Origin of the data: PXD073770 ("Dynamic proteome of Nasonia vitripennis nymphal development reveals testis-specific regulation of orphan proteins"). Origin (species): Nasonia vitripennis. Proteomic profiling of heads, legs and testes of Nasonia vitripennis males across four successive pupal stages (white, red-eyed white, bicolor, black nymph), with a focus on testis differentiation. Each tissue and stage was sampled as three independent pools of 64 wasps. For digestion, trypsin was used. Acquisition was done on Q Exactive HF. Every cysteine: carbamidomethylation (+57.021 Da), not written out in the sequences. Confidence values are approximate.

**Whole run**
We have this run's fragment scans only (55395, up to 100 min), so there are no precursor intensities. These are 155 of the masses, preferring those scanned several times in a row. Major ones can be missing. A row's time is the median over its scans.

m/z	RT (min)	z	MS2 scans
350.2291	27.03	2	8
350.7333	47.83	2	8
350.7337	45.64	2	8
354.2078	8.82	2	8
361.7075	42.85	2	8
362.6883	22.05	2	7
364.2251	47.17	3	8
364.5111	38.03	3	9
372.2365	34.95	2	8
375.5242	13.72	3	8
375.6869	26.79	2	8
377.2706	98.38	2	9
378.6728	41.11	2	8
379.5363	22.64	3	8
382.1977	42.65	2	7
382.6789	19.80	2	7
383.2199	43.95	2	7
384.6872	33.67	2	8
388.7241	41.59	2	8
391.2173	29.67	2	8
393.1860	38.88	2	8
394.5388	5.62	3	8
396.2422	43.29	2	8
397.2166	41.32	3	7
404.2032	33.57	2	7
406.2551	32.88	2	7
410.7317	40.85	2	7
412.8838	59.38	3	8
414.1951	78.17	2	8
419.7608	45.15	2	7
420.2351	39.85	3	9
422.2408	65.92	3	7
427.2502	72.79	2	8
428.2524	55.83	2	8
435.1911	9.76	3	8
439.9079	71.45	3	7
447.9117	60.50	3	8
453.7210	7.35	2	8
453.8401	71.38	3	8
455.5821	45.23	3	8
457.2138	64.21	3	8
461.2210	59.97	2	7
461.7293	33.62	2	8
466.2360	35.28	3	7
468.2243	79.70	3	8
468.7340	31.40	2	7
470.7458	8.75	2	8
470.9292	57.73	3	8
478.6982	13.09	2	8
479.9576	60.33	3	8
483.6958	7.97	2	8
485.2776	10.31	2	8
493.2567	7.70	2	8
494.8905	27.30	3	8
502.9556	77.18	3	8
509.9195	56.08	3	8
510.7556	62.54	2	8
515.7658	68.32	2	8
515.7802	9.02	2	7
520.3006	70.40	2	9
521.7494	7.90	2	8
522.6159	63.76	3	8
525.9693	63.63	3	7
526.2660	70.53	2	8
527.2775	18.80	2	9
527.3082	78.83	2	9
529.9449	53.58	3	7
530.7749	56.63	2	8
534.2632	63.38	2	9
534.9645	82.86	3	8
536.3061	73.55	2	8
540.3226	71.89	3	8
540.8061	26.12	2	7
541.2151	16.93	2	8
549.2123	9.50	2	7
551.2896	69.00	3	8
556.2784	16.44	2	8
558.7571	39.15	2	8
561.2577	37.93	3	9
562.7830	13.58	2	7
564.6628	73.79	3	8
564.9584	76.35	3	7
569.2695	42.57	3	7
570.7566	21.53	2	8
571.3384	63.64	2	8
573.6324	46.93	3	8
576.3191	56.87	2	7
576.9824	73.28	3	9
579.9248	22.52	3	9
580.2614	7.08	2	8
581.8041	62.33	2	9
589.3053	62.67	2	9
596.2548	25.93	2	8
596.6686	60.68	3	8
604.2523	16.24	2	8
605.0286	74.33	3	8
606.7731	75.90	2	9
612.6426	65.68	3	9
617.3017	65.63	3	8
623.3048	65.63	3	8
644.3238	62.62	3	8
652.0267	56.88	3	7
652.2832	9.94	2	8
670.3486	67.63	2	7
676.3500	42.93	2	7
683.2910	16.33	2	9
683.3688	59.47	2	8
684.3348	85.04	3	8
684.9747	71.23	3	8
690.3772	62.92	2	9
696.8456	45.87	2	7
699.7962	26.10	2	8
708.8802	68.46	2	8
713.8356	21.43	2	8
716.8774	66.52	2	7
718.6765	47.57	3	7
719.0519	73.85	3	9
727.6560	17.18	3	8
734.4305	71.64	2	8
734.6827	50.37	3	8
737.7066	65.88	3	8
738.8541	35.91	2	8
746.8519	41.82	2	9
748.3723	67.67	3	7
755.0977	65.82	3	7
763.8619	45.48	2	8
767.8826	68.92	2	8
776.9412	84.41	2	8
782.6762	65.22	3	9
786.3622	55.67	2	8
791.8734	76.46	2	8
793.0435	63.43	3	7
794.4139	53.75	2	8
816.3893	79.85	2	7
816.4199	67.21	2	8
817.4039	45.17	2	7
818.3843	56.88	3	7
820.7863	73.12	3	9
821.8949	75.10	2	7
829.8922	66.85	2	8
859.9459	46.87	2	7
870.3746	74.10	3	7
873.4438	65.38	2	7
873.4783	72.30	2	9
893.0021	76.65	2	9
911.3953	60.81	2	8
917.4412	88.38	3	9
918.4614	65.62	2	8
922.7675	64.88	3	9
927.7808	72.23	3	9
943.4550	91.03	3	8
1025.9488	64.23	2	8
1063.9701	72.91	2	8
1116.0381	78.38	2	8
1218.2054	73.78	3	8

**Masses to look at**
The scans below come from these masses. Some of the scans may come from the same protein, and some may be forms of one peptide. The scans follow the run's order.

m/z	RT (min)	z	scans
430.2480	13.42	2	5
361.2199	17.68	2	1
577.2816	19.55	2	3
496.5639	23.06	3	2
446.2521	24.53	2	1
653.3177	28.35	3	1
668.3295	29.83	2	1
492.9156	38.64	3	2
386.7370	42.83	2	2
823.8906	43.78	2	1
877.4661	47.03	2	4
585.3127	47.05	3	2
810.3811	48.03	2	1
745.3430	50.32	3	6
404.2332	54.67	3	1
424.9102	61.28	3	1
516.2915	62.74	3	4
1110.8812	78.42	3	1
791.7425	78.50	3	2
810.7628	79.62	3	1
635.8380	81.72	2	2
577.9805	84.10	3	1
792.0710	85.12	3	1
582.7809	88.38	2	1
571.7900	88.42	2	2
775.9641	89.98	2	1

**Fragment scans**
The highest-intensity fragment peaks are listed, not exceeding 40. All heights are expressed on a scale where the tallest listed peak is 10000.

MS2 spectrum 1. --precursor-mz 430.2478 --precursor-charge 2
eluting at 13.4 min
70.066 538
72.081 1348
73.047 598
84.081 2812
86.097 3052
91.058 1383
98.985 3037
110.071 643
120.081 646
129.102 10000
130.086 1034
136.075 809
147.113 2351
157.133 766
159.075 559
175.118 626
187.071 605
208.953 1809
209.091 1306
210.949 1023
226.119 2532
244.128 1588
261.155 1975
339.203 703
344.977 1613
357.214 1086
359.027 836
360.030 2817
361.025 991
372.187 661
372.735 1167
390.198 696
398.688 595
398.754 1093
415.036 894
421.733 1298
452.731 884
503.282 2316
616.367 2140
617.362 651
Assignment: DKLLENK - 0.99
Marked peaks:
y1-H2O: 129.102
immonium L/I: 86.097
immonium K-NH3: 84.081
b2-H2O: 226.119
y1: 147.113
y4: 503.282
y5: 616.367
y2: 261.155
b2: 244.128
p-NH3++: 421.733
y6++: 372.735
b3: 357.214
y1-NH3: 130.086
b3-H2O: 339.203
y3: 390.198
y3-H2O: 372.187

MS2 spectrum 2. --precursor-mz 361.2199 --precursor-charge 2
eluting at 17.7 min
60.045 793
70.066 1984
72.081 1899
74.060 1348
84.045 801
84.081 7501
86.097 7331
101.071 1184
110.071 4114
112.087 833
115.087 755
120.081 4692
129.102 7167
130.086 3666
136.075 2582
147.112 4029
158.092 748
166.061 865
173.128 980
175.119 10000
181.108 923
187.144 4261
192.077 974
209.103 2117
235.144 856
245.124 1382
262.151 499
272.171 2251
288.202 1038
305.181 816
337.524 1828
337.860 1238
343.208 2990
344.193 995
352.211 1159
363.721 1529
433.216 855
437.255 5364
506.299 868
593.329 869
Assignment: no reliable match

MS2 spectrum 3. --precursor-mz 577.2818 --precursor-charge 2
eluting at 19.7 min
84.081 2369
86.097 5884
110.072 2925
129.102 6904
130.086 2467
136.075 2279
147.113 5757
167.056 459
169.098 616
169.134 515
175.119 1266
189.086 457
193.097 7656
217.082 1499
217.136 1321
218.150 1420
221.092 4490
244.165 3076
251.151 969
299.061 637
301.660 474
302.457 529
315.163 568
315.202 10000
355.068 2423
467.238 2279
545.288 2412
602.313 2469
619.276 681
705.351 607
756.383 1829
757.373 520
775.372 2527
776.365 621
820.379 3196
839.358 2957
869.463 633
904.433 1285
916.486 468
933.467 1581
Assignment: GYLDKM(+15.99)DPAK - 0.99
Marked peaks:
y3: 315.202
a2: 193.097
y1-H2O: 129.102
immonium L/I: 86.097
y1: 147.113
b2: 221.092
y7: 820.379
b7: 839.358
y1-NH3: 130.086
immonium K-NH3: 84.081
immonium Y: 136.075
y8++: 467.238
y7-CH4SO: 756.383
y8: 933.467
y2: 218.150
internal-PA: 169.098

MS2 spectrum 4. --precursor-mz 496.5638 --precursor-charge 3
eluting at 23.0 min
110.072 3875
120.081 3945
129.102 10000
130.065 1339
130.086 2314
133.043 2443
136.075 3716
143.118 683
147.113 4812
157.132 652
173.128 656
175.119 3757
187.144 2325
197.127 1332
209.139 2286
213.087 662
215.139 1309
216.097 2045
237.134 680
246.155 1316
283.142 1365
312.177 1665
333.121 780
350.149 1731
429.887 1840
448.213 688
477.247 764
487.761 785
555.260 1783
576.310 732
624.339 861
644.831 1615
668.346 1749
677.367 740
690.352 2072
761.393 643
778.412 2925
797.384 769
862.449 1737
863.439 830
Assignment: LTEM(+15.99)EAELNEHR - 0.99
Marked peaks:
immonium H: 110.072
y1: 175.119
a2: 187.144
y4: 555.260
y5: 668.346
y2: 312.177
b2-H2O: 197.127
b2: 215.139
y6: 797.384

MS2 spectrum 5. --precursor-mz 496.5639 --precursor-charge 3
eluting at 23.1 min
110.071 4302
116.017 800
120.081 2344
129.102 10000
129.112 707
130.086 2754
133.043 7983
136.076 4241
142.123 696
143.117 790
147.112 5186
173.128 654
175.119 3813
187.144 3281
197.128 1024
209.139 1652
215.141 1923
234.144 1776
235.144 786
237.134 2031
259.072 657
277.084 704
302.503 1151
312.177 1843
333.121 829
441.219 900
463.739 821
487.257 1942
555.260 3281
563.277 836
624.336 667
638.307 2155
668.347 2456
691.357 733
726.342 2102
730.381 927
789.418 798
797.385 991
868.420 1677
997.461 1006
Same precursor as scan 4 and at about the same time. Recurring here: that scan's b2, y1, y2, y4, y5 and y6.
Assignment: LTEM(+15.99)EAELNEHR - 0.99
Marked peaks:
immonium H: 110.071
y1: 175.119
a2: 187.144
y4: 555.260
y5: 668.347
b2: 215.141
y2: 312.177
y7: 868.420
b2-H2O: 197.128
y8: 997.461
y6: 797.385
y3: 441.219
immonium R: 129.112

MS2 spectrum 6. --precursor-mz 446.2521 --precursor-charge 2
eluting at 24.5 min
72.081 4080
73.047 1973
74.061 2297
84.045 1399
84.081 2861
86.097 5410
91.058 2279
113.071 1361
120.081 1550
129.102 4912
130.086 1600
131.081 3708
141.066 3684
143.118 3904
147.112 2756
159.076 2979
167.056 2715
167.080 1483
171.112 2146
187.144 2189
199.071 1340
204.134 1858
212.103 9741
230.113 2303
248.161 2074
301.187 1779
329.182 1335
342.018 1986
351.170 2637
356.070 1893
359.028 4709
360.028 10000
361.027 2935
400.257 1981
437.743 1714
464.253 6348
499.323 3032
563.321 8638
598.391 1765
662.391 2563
Assignment: GTAVVLM(+15.99)GK - 0.99
Marked peaks:
b3-H2O: 212.103
y5: 563.321
y4: 464.253
immonium L/I: 86.097
y1-H2O: 129.102
immonium V: 72.081
internal-AV-CO: 143.118
a2: 131.081
b2-H2O: 141.066
y5-CH4SO: 499.323
b2: 159.076
immonium K-NH3: 84.081
y1: 147.112
y3: 351.170
y6: 662.391
b3: 230.113
immonium T: 74.061
internal-AV: 171.112
y4-CH4SO: 400.257
y2: 204.134
a4: 301.187
y6-CH4SO: 598.391
p-NH3++: 437.743
y1-NH3: 130.086
b4: 329.182

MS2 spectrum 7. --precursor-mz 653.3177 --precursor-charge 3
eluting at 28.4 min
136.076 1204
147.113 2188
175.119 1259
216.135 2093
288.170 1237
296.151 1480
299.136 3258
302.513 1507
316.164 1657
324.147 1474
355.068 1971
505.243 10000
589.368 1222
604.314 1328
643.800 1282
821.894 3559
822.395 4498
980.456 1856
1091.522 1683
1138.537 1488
Assignment: none found

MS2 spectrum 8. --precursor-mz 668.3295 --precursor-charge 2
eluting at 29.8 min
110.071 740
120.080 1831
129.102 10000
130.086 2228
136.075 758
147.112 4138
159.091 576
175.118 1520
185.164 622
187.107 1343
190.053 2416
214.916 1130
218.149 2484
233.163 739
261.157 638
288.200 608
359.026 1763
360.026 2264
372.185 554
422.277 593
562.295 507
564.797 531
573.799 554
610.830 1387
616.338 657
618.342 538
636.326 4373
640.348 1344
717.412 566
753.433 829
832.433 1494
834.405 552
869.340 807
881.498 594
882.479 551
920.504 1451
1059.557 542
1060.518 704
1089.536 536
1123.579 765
Assignment: (+42.01)-M(+15.99)EGKDVTGIEAK - 0.99
Marked peaks:
y1-H2O: 129.102
p-CH4SO++: 636.326
y1: 147.112
y2: 218.149
b1: 190.053
y1-NH3: 130.086
y8: 832.433
y7: 717.412
y11++: 573.799
y6: 618.342
y11-H2O++: 564.797

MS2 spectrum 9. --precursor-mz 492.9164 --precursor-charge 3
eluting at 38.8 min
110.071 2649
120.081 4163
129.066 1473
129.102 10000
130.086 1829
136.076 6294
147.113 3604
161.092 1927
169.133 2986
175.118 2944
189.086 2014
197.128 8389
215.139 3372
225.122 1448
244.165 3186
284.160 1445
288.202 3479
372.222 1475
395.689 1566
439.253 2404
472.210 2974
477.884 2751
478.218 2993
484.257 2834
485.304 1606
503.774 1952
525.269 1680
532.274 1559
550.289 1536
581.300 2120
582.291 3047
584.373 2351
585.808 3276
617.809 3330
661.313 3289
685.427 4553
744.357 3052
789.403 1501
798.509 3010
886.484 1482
Assignment: ELANM(+15.99)LKEDELR - 0.99
Marked peaks:
y2: 288.202
a2: 215.139
y10++: 617.809
y5: 661.313
y10-CH4SO++: 585.808
y9++: 582.291
y1: 175.118
y8++: 525.269
y4: 532.274
y9-CH4SO++: 550.289
y6: 789.403
b2-H2O: 225.122

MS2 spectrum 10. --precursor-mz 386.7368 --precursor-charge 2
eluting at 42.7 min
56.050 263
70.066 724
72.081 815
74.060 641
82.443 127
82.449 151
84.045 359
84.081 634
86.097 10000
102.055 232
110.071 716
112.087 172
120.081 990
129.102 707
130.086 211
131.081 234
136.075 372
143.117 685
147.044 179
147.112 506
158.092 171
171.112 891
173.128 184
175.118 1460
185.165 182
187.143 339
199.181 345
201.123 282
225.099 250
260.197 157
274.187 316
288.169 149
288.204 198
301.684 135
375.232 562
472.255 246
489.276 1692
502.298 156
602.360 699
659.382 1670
Assignment: LGLNSLR - 0.99
Marked peaks:
immonium L/I: 86.097
y4: 489.276
y6: 659.382
y1: 175.118
b2: 171.112
y5: 602.360
a2: 143.117
y3: 375.232
internal-SL: 201.123
y4-NH3: 472.255
y2: 288.204
internal-SL-CO: 173.128
immonium R-NH3: 112.087
y1-NH3: 158.092
y5++: 301.684

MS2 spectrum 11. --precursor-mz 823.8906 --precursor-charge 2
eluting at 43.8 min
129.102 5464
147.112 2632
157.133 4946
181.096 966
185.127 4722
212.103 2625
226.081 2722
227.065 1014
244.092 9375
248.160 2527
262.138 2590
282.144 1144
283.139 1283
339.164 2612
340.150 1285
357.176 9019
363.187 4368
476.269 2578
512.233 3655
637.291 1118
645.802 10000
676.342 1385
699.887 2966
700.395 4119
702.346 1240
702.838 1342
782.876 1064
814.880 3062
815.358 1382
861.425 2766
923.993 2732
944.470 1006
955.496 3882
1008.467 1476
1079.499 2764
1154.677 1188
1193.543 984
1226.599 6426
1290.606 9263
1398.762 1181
Assignment: QDLPNAM(+15.99)NAAEITDK - 0.99
Marked peaks:
y12++: 645.802
b2: 244.092
y12: 1290.606
b3: 357.176
y12-CH4SO: 1226.599
y1-H2O: 129.102
y3: 363.187
p-H2O++: 814.880
y8: 861.425
y10: 1079.499
b2-H2O: 226.081
y1: 147.112
internal-PN: 212.103
b3-H2O: 339.164
y2: 262.138
y4: 476.269
y9: 1008.467
y6: 676.342
b3-NH3: 340.150
internal-PNA: 283.139
y13++: 702.346
y12-NH3++: 637.291
b2-NH3: 227.065
y9-CH4SO: 944.470
y11: 1193.543

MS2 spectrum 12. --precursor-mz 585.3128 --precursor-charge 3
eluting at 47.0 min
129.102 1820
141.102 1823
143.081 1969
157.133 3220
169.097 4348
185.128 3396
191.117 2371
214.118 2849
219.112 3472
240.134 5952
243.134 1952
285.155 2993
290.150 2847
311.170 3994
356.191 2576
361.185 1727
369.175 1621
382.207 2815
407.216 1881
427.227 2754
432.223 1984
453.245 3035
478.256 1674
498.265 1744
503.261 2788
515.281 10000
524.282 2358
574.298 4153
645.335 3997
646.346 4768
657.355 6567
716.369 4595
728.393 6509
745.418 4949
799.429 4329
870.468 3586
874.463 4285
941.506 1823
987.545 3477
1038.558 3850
Assignment: FAAAAAAAAPAAAAAAPAAEK - 0.99
Marked peaks:
y5: 515.281
y7: 657.355
y8: 728.393
internal-AAP: 240.134
b9: 716.369
internal-AP: 169.097
y9: 799.429
b7: 574.298
b8: 645.335
internal-AAAP: 311.170
y12: 1038.558
y10: 870.468
b2: 219.112
internal-PAAAAA: 453.245
internal-AAAA: 285.155
internal-AAA: 214.118
b3: 290.150
internal-PAAAA: 382.207
b6: 503.261
y10-NH3++: 427.227
y8-NH3++: 356.191
a2: 191.117
b5: 432.223
internal-AA: 143.081
internal-AP-CO: 141.102
y11: 941.506
y1-H2O: 129.102
b4: 361.185
internal-PAAE: 369.175

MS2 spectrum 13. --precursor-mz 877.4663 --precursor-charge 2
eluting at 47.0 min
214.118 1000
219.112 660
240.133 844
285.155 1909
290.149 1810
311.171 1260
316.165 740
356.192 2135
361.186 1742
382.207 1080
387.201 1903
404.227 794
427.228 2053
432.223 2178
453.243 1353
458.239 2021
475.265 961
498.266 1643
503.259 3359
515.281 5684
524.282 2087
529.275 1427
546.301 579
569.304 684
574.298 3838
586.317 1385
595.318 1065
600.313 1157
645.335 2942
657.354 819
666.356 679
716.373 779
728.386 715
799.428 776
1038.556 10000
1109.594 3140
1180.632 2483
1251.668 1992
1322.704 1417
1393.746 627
The same neutral mass as scan 12, in a different charge state and at about the same time. Shared peaks include that scan's b7, b8, b9, y5, y7, y8, y9 and y12.
Assignment: FAAAAAAAAPAAAAAAPAAEK - 0.99
Marked peaks:
y12: 1038.556
y5: 515.281
b7: 574.298
b6: 503.259
y13: 1109.594
b8: 645.335
y14: 1180.632
b5: 432.223
y10-NH3++: 427.228
y15: 1251.668
internal-AAAA: 285.155
b3: 290.149
b4: 361.186
y16: 1322.704
y6: 586.317
internal-PAAAAA: 453.243
internal-AAAP: 311.171
internal-PAAAA: 382.207
internal-AAA: 214.118
a6: 475.265
internal-AAP: 240.133
y7: 657.354
a5: 404.227
b9: 716.373
y9: 799.428
y8: 728.386
b2: 219.112
y17: 1393.746
y13-H2O++: 546.301

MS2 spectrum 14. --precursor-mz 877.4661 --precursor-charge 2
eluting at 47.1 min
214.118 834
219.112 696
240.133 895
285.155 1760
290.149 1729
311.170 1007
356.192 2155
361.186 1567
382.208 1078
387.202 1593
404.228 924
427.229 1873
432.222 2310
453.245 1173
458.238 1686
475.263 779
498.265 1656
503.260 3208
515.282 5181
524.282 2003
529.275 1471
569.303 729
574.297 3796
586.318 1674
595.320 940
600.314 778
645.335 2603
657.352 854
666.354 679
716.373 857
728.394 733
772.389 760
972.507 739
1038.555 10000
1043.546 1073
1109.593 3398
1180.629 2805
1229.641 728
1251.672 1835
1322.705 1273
The same precursor as scan 13 and at about the same time. Recurring here: that scan's y6, y7, y8, y12, y13, y14, y15 and y16.
Assignment: FAAAAAAAAPAAAAAAPAAEK - 0.99
Marked peaks:
y12: 1038.555
y5: 515.282
b7: 574.297
y13: 1109.593
b6: 503.260
y14: 1180.629
b8: 645.335
b5: 432.222
y15: 1251.672
internal-AAAA: 285.155
b3: 290.149
y6: 586.318
b4: 361.186
y16: 1322.705
internal-PAAAAA: 453.245
internal-PAAAA: 382.208
internal-AAAP: 311.170
a5: 404.228
internal-AAP: 240.133
b9: 716.373
y7: 657.352
internal-AAA: 214.118
a6: 475.263
y8: 728.394
b2: 219.112

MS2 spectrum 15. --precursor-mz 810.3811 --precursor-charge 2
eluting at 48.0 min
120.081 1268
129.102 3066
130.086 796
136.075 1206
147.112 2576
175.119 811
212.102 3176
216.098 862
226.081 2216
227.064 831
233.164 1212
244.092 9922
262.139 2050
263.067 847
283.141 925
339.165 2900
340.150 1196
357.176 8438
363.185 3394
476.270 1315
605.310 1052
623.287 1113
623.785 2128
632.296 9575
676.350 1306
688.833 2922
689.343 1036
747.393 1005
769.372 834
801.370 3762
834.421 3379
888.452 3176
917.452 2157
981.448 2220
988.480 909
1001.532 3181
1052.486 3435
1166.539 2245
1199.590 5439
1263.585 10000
Assignment: QDLPNAM(+15.99)SAAELTDK - 0.99
Marked peaks:
y12: 1263.585
b2: 244.092
y12++: 632.296
b3: 357.176
y12-CH4SO: 1199.590
p-H2O++: 801.370
y10: 1052.486
y3: 363.185
y8: 834.421
internal-PN: 212.102
y1-H2O: 129.102
y13++: 688.833
b3-H2O: 339.165
y1: 147.112
y11: 1166.539
y9: 981.448
b2-H2O: 226.081
y9-CH4SO: 917.452
y12-NH3++: 623.785
y2: 262.139
y4: 476.270
y6: 676.350
b3-NH3: 340.150
y12-H2O++: 623.287
y5: 605.310
y7: 747.393
internal-PNA: 283.141
a2: 216.098
b2-NH3: 227.064
y1-NH3: 130.086

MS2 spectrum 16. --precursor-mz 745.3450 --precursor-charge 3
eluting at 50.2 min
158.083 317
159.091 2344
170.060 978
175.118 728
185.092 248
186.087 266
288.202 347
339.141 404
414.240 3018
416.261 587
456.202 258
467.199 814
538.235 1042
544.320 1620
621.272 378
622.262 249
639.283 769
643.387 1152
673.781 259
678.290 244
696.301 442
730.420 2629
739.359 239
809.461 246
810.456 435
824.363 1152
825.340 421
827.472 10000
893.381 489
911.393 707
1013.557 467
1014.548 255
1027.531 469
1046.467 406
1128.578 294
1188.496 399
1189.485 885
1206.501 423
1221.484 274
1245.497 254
Assignment: unassigned

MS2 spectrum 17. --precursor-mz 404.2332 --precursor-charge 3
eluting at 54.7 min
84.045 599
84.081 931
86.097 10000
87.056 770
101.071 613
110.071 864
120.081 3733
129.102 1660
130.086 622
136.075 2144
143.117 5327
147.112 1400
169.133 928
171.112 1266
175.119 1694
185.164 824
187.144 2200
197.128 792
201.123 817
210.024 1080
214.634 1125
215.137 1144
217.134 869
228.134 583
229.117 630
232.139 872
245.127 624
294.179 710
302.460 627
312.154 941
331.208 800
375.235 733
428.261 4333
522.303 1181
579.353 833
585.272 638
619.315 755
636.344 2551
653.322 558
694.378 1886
Assignment: no peptide assigned

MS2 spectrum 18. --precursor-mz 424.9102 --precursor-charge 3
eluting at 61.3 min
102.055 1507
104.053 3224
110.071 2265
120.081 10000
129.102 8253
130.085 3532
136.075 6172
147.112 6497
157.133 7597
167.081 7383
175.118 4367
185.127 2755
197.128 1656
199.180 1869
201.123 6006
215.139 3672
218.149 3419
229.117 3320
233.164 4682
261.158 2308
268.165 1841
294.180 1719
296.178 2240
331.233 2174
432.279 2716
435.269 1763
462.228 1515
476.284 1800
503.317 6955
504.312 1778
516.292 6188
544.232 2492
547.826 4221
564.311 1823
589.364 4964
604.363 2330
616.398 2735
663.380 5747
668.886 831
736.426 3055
Assignment: ATQQDLLATIAK - 0.99
Marked peaks:
y1-H2O: 129.102
y5: 503.317
y1: 147.112
y2-NH3: 201.123
y1-NH3: 130.085
y2: 218.149
y6: 616.398
y4: 432.279
b5: 544.232
y3: 331.233

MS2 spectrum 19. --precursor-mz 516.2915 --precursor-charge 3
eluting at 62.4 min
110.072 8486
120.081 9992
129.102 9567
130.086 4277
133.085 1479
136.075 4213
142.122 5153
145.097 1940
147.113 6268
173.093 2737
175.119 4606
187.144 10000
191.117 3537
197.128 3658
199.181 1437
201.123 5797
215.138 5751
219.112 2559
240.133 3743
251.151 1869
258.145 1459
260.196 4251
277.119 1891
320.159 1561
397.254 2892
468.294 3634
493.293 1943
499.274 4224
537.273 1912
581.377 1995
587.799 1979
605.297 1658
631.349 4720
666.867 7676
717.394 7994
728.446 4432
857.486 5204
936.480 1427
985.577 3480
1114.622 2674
Assignment: ITAFEKEFLAHIK - 0.99
Marked peaks:
a2: 187.144
immonium F: 120.081
y1-H2O: 129.102
immonium H: 110.072
y12++: 717.394
y11++: 666.867
y1: 147.113
b2: 215.138
y7: 857.486
y10++: 631.349
y6: 728.446
y1-NH3: 130.086
y2: 260.196
internal-EK-H2O: 240.133
b2-H2O: 197.128
y4: 468.294
internal-AF-CO: 191.117
y8: 985.577
y3: 397.254
internal-TA: 173.093
y9: 1114.622
internal-AF: 219.112
y5: 581.377
y8++: 493.293
internal-TA-CO: 145.097
internal-FE: 277.119
internal-HI: 251.151
internal-TAF: 320.159
internal-EK: 258.145

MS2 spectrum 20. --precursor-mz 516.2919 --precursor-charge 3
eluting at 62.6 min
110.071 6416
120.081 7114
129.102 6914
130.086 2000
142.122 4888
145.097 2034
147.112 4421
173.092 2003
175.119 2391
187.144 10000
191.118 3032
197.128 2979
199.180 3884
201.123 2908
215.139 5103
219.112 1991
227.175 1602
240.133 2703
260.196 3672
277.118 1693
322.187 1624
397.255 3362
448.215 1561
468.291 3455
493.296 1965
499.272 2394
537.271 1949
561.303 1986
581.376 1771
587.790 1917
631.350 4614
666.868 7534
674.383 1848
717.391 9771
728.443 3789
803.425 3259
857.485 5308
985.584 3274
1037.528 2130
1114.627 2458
The same precursor as scan 19 and at about the same time. The peaks in common include that scan's y6, y7, y8, y8++, y9, y10++, y11++ and y12++.
Assignment: ITAFEKEFLAHIK - 0.99
Marked peaks:
a2: 187.144
y12++: 717.391
y11++: 666.868
immonium F: 120.081
y1-H2O: 129.102
immonium H: 110.071
y7: 857.485
b2: 215.139
y10++: 631.350
y1: 147.112
y6: 728.443
y2: 260.196
y4: 468.291
y3: 397.255
y8: 985.584
internal-AF-CO: 191.118
b2-H2O: 197.128
y9: 1114.627
internal-TA-CO: 145.097
internal-TA: 173.092
y1-NH3: 130.086
internal-AF: 219.112
y8++: 493.296
y5: 581.376
internal-FE: 277.118
internal-LAH: 322.187

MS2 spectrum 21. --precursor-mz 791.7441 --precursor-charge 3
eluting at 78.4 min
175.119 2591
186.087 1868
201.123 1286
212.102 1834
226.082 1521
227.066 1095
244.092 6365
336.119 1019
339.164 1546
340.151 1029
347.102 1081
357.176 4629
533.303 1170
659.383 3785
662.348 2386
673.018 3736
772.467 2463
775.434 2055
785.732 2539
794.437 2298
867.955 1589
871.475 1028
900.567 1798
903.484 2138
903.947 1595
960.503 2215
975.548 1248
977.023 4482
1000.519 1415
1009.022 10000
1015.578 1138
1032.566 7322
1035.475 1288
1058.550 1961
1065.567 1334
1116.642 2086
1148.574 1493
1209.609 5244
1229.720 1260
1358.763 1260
Relative to scan 15, this peptide measures about 753.46 Da heavier. Recurring here: that scan's b2 and b3. Moved by the same mass, divided by the ion's charge: that scan's y1 to 900.567 (y8 here), y3 to 1116.642 (y10 here), y4 to 1229.720 (y11 here), y5 to 1358.763 (y12 here), y12++ to 1009.022 (y19++ here).
Assignment: QDLPNAM(+15.99)SAAELTDKLGLNSLR - 0.99
Marked peaks:
y19++: 1009.022
b2: 244.092
b3: 357.176
y19-CH4SO++: 977.023
y6: 659.383
y19+++: 673.018
y1: 175.119
p-H2O+++: 785.732
y7: 772.467
y15++: 794.437
y18++: 960.503
y17++: 903.484
y10: 1116.642
internal-NA: 186.087
internal-PN: 212.102
y8: 900.567
y16++: 867.955
b3-H2O: 339.164
b2-H2O: 226.082
y19-NH3++: 1000.519
y20++: 1065.567
internal-SL: 201.123
y11: 1229.720
y12: 1358.763
y9: 1015.578
b2-NH3: 227.066
b3-NH3: 340.151
y17-CH4SO++: 871.475

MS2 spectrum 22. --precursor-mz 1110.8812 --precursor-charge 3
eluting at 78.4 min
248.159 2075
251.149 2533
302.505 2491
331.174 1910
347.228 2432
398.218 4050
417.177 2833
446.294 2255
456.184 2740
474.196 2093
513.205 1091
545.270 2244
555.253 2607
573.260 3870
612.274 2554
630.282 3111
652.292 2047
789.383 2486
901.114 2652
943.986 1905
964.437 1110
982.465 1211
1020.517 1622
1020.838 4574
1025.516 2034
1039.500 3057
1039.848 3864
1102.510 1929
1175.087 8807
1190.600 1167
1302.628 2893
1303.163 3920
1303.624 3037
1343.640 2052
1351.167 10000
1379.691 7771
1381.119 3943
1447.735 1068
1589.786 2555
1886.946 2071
Assignment: DVGPGFGPPSAPSDYPSIAAEKNDCEIIVVTK - 0.90
Marked peaks:
y25++: 1351.167
y21++: 1175.087
y26++: 1379.691
b6: 573.260
b7: 630.282
y30+++: 1039.500
y24++: 1302.628
b6-H2O: 555.253
y14: 1589.786
b7-H2O: 612.274
y3: 347.228
y4: 446.294
a6: 545.270
y2: 248.159
y17: 1886.946
y18++: 1025.516
y17++: 943.986
b11: 982.465
y10: 1190.600
b11-H2O: 964.437
y12: 1447.735

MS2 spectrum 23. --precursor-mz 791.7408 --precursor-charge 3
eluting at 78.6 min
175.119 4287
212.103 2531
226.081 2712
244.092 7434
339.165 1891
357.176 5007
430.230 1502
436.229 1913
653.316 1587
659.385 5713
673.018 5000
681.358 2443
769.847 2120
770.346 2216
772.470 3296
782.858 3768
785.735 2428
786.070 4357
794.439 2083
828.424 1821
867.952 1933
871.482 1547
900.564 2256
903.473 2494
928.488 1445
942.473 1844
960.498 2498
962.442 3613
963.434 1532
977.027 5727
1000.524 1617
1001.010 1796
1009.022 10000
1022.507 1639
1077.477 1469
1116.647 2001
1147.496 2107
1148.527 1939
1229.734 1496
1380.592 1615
The same precursor as scan 21 and at about the same time. Shared peaks include that scan's y10, y11, y15++, y16++, y17++, y18++, y19++ and y19+++.
Assignment: QDLPNAM(+15.99)SAAELTDKLGLNSLR - 0.99
Marked peaks:
y19++: 1009.022
b2: 244.092
y19-CH4SO++: 977.027
y6: 659.385
b3: 357.176
y19+++: 673.018
p-NH3+++: 786.070
y1: 175.119
y7: 772.470
b2-H2O: 226.081
internal-PN: 212.103
y18++: 960.498
y17++: 903.473
p-H2O+++: 785.735
y8: 900.564
y15++: 794.439
y10: 1116.647
y16++: 867.952
b3-H2O: 339.165
y19-NH3++: 1000.524
y17-CH4SO++: 871.482
y11: 1229.734

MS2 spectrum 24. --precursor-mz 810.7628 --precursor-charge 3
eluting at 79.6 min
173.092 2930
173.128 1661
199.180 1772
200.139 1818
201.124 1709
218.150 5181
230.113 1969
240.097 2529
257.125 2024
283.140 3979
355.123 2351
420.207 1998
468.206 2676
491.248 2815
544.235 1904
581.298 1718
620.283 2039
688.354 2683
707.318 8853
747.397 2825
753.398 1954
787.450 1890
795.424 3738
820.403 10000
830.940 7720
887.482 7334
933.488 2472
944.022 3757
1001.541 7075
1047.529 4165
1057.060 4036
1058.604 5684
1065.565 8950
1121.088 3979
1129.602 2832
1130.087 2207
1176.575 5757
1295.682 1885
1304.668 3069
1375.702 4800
Against scan 18, the neutral mass is about 1157.56 Da heavier. Shared peaks include scan 18's b5 and y2. Shifted by that mass: that scan's y1 to 1304.668 (y12 here).
Assignment: ATQQDLLATIAKENIISEASDAK - 0.99
Marked peaks:
y8: 820.403
y20++: 1065.565
y7: 707.318
y16++: 830.940
y17++: 887.482
y19++: 1001.541
y11: 1176.575
y2: 218.150
y13: 1375.702
y10: 1047.529
y20-NH3++: 1057.060
b3-H2O: 283.140
y21-NH3++: 1121.088
y18++: 944.022
y15++: 795.424
y12: 1304.668
b2: 173.092
y21++: 1129.602
y5: 491.248
y13++: 688.354
y9: 933.488
y6: 620.283
internal-QQ: 257.125
y4: 420.207
internal-TQ: 230.113
y21+++: 753.398
b5: 544.235
y2-H2O: 200.139
y2-NH3: 201.124

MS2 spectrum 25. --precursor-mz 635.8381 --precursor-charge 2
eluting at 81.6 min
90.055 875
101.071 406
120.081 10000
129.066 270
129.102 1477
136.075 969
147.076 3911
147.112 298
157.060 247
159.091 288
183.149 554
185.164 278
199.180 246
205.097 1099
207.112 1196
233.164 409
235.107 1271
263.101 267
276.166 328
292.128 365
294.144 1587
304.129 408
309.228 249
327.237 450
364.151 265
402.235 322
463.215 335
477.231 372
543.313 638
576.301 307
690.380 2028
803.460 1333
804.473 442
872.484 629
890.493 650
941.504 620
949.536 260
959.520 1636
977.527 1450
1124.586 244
Assignment: KVVTDFLSSFGA - 0.99
Marked peaks:
immonium F: 120.081
y2: 147.076
b6: 690.380
b9-H2O: 959.520
y3: 294.144
b9: 977.527
b7: 803.460
internal-SF: 235.107
internal-SF-CO: 207.112
internal-FG: 205.097
y1: 90.055
b8: 890.493
b5: 543.313
b8-H2O: 872.484
b3: 327.237
internal-TDFL: 477.231
internal-SFG: 292.128
internal-VTDF: 463.215
b7++: 402.235
y2-H2O: 129.066
internal-DF: 263.101
internal-TDF: 364.151
a9: 949.536
b3-H2O: 309.228
b10: 1124.586

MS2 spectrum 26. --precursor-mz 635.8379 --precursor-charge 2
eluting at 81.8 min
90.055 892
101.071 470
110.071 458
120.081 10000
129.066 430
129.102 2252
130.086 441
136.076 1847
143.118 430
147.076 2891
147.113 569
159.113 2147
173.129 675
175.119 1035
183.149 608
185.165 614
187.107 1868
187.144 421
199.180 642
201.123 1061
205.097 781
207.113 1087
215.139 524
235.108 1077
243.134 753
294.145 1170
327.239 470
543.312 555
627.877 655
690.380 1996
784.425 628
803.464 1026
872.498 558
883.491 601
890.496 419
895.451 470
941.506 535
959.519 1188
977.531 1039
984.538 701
Same precursor as scan 25 and at about the same time. Shared peaks include scan 25's b5, b6, b7, b8, b9, y1, y2 and y3.
Assignment: KVVTDFLSSFGA - 0.99
Marked peaks:
immonium F: 120.081
y2: 147.076
b6: 690.380
b9-H2O: 959.519
y3: 294.145
internal-SF-CO: 207.113
internal-SF: 235.108
internal-VT: 201.123
b9: 977.531
b7: 803.464
y1: 90.055
internal-FG: 205.097
internal-VT-CO: 173.129
b8-H2O: 872.498
b5: 543.312
b3: 327.239
y2-H2O: 129.066
b8: 890.496

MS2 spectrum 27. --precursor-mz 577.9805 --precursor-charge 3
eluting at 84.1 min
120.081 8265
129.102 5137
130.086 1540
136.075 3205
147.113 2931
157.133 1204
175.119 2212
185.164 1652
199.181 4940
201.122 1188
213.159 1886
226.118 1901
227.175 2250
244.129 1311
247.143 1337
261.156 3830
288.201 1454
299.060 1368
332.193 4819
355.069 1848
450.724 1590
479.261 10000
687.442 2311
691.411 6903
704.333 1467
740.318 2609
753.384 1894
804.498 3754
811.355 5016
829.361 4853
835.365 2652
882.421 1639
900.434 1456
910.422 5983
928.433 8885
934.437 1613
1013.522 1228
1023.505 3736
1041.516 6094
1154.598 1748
Assignment: EDELRDAVLLVFANK - 0.99
Marked peaks:
y4: 479.261
b8: 928.433
immonium F: 120.081
y6: 691.411
b9: 1041.516
b8-H2O: 910.422
y1-H2O: 129.102
b7-H2O: 811.355
internal-LL-CO: 199.181
b7: 829.361
y3: 332.193
y2: 261.156
y7: 804.498
b9-H2O: 1023.505
y1: 147.113
b6-H2O: 740.318
internal-LL: 227.175
internal-VL: 213.159
b10: 1154.598
internal-VL-CO: 185.164
y1-NH3: 130.086
internal-VF: 247.143
y2-NH3: 244.129
a9: 1013.522

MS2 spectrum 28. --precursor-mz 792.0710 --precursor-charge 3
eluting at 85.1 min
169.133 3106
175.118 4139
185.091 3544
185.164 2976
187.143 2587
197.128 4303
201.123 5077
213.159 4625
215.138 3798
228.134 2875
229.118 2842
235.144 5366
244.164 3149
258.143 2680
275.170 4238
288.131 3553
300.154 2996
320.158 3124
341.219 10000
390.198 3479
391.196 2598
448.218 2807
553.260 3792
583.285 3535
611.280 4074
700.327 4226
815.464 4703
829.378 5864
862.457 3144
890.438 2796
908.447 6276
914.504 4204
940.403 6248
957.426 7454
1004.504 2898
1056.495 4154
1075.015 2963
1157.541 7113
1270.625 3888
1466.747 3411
Assignment: VYGAGYPSLPVLTVQEFYDQK - 0.99
Marked peaks:
y7: 957.426
y9: 1157.541
b9: 908.447
y7-NH3: 940.403
a2: 235.144
internal-SL: 201.123
internal-VL: 213.159
internal-PV: 197.128
y2: 275.170
y5: 700.327
y8: 1056.495
b6: 611.280
y10: 1270.625
internal-LT: 215.138
y4: 553.260
internal-PS: 185.091
a6: 583.285
y3: 390.198
y12: 1466.747
b3: 320.158
internal-PV-CO: 169.133
internal-VL-CO: 185.164
internal-VQ: 228.134
b5: 448.218
b9-H2O: 890.438
y2-NH3: 258.143
b4: 391.196
internal-LT-CO: 187.143

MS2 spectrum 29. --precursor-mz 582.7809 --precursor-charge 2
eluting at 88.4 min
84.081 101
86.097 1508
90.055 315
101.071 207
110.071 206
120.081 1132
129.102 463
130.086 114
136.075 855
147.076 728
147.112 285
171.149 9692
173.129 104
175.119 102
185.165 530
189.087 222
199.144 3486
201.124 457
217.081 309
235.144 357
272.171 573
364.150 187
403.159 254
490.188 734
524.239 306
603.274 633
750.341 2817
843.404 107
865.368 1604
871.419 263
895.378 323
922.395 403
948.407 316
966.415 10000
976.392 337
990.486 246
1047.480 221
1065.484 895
Assignment: unknown

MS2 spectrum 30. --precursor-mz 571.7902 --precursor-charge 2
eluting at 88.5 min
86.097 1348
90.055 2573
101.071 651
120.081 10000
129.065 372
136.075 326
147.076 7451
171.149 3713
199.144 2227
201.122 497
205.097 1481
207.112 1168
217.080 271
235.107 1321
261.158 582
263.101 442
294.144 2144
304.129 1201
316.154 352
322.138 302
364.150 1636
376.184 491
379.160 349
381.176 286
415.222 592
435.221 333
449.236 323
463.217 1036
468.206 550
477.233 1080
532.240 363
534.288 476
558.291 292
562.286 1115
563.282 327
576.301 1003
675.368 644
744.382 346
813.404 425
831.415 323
Against scan 26, the neutral mass is about 128.10 Da lighter. The peaks in common include scan 26's y1, y2 and y3. Shifted by that mass: scan 26's b3 to 199.144 (b2 here), b5 to 415.222 (b4 here), b6 to 562.286 (b5 here), b7 to 675.368 (b6 here).
Assignment: VVTDFLSSFGA - 0.99
Marked peaks:
immonium F: 120.081
y2: 147.076
a2: 171.149
y1: 90.055
b2: 199.144
y3: 294.144
internal-TDF: 364.150
internal-FG: 205.097
immonium L/I: 86.097
internal-SF: 235.107
internal-SSF-H2O: 304.129
internal-SF-CO: 207.112
b5: 562.286
internal-TDFL: 477.233
internal-VTDF: 463.217
b6: 675.368
b4: 415.222
internal-FL: 261.158
y5: 468.206
internal-VT: 201.122
internal-DFL: 376.184
a5: 534.288
internal-DF: 263.101
y2-H2O: 129.065
internal-SSFG: 379.160
internal-FLSS: 435.221
b8-H2O: 831.415
internal-SSF: 322.138
y4: 381.176
internal-TD: 217.080

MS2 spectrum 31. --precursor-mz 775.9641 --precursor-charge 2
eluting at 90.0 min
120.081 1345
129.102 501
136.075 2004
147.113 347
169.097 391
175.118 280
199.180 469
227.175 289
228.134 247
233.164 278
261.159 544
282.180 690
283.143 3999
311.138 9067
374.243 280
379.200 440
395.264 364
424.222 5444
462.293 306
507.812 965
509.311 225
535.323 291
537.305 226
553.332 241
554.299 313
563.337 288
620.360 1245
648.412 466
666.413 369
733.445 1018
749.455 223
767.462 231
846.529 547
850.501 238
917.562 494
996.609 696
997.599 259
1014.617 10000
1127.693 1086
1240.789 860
Assignment: YFLLPALLGTLTTK - 0.99
Marked peaks:
y10: 1014.617
b2: 311.138
b3: 424.222
a2: 283.143
immonium Y: 136.075
immonium F: 120.081
y6: 620.360
y11: 1127.693
y7: 733.445
y10++: 507.812
y12: 1240.789
y10-H2O: 996.609
internal-LPA: 282.180
y8: 846.529
internal-FL: 261.159
y1-H2O: 129.102
y9: 917.562
internal-LL-CO: 199.180
internal-PA: 169.097
internal-LLPA: 395.264
y1: 147.113
y4: 462.293
internal-LL: 227.175
y5: 563.337
internal-FLL: 374.243
internal-FL-CO: 233.164
y10-NH3: 997.599
internal-PALLGT: 553.332
b4: 537.305
a4: 509.311

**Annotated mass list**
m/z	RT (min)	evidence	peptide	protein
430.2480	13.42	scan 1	DKLLENK	60S acidic ribosomal protein P0 (A0A7M7QVV3)
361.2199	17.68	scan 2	unknown	-
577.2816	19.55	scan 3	GYLDKM(+15.99)DPAK	ATP synthase subunit alpha (A0A7M6UW39)
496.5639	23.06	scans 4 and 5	LTEM(+15.99)EAELNEHR	Prefoldin subunit 2 (A0A7M7GB15)
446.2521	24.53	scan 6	GTAVVLM(+15.99)GK	60S acidic ribosomal protein P0 (A0A7M7QVV3)
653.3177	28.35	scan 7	unknown	-
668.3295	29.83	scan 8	(+42.01)-M(+15.99)EGKDVTGIEAK	Immunoglobulin-binding protein 1 (A0A7M7G8Z2)
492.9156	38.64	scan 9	ELANM(+15.99)LKEDELR	ADP-ribosylation factor (A0A7M6UCP8)
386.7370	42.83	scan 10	LGLNSLR	ADP-ribosylation factor (A0A7M6UCP8)
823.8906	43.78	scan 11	QDLPNAM(+15.99)NAAEITDK	a variant or close relative of ADP-ribosylation factor (A0A7M6UCP8)
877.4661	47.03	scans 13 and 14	FAAAAAAAAPAAAAAAPAAEK	60S acidic ribosomal protein P0 (A0A7M7QVV3)
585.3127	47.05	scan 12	FAAAAAAAAPAAAAAAPAAEK	60S acidic ribosomal protein P0 (A0A7M7QVV3)
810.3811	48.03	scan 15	QDLPNAM(+15.99)SAAELTDK	ADP-ribosylation factor (A0A7M6UCP8)
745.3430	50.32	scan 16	unknown	-
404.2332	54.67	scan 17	unknown	-
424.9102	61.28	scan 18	ATQQDLLATIAK	ATP synthase subunit alpha (A0A7M6UW39)
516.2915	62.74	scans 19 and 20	ITAFEKEFLAHIK	ATP synthase subunit alpha (A0A7M6UW39)
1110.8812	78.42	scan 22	DVGPGFGPPSAPSDYPSIAAEKNDCEIIVVTK	RRM domain-containing protein (A0A7M7LM41)
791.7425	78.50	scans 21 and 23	QDLPNAM(+15.99)SAAELTDKLGLNSLR	ADP-ribosylation factor (A0A7M6UCP8)
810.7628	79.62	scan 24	ATQQDLLATIAKENIISEASDAK	ATP synthase subunit alpha (A0A7M6UW39)
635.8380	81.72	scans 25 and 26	KVVTDFLSSFGA	ATP synthase subunit alpha (A0A7M6UW39)
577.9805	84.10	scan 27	EDELRDAVLLVFANK	ADP-ribosylation factor (A0A7M6UCP8)
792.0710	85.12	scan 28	VYGAGYPSLPVLTVQEFYDQK	Immunoglobulin-binding protein 1 (A0A7M7G8Z2)
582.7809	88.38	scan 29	unknown	-
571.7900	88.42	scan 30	VVTDFLSSFGA	ATP synthase subunit alpha (A0A7M6UW39)
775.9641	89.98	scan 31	YFLLPALLGTLTTK	Immunoglobulin-binding protein 1 (A0A7M7G8Z2)

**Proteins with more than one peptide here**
- Scans 1, 6, 12, 13 and 14: 3 peptides of 60S acidic ribosomal protein P0 (100114285, A0A7M7QVV3). These scans cover residues 49-57, 100-106 and 275-295 of its 316 residues.
- Scans 3, 18, 19, 20, 24, 25, 26 and 30: 6 peptides of ATP synthase subunit alpha (100118763, A0A7M6UW39). These scans cover residues 487-532 and 535-546 of its 546 residues.
- Scans 8, 28 and 31: 3 peptides of Immunoglobulin-binding protein 1 (100123895, A0A7M7G8Z2). These scans cover residues 1-12, 89-102 and 270-290 of its 365 residues.
- Scans 9, 10, 11, 15, 21, 23 and 27: 6 peptides of ADP-ribosylation factor (A0A7M6UCP8) or of its close relatives.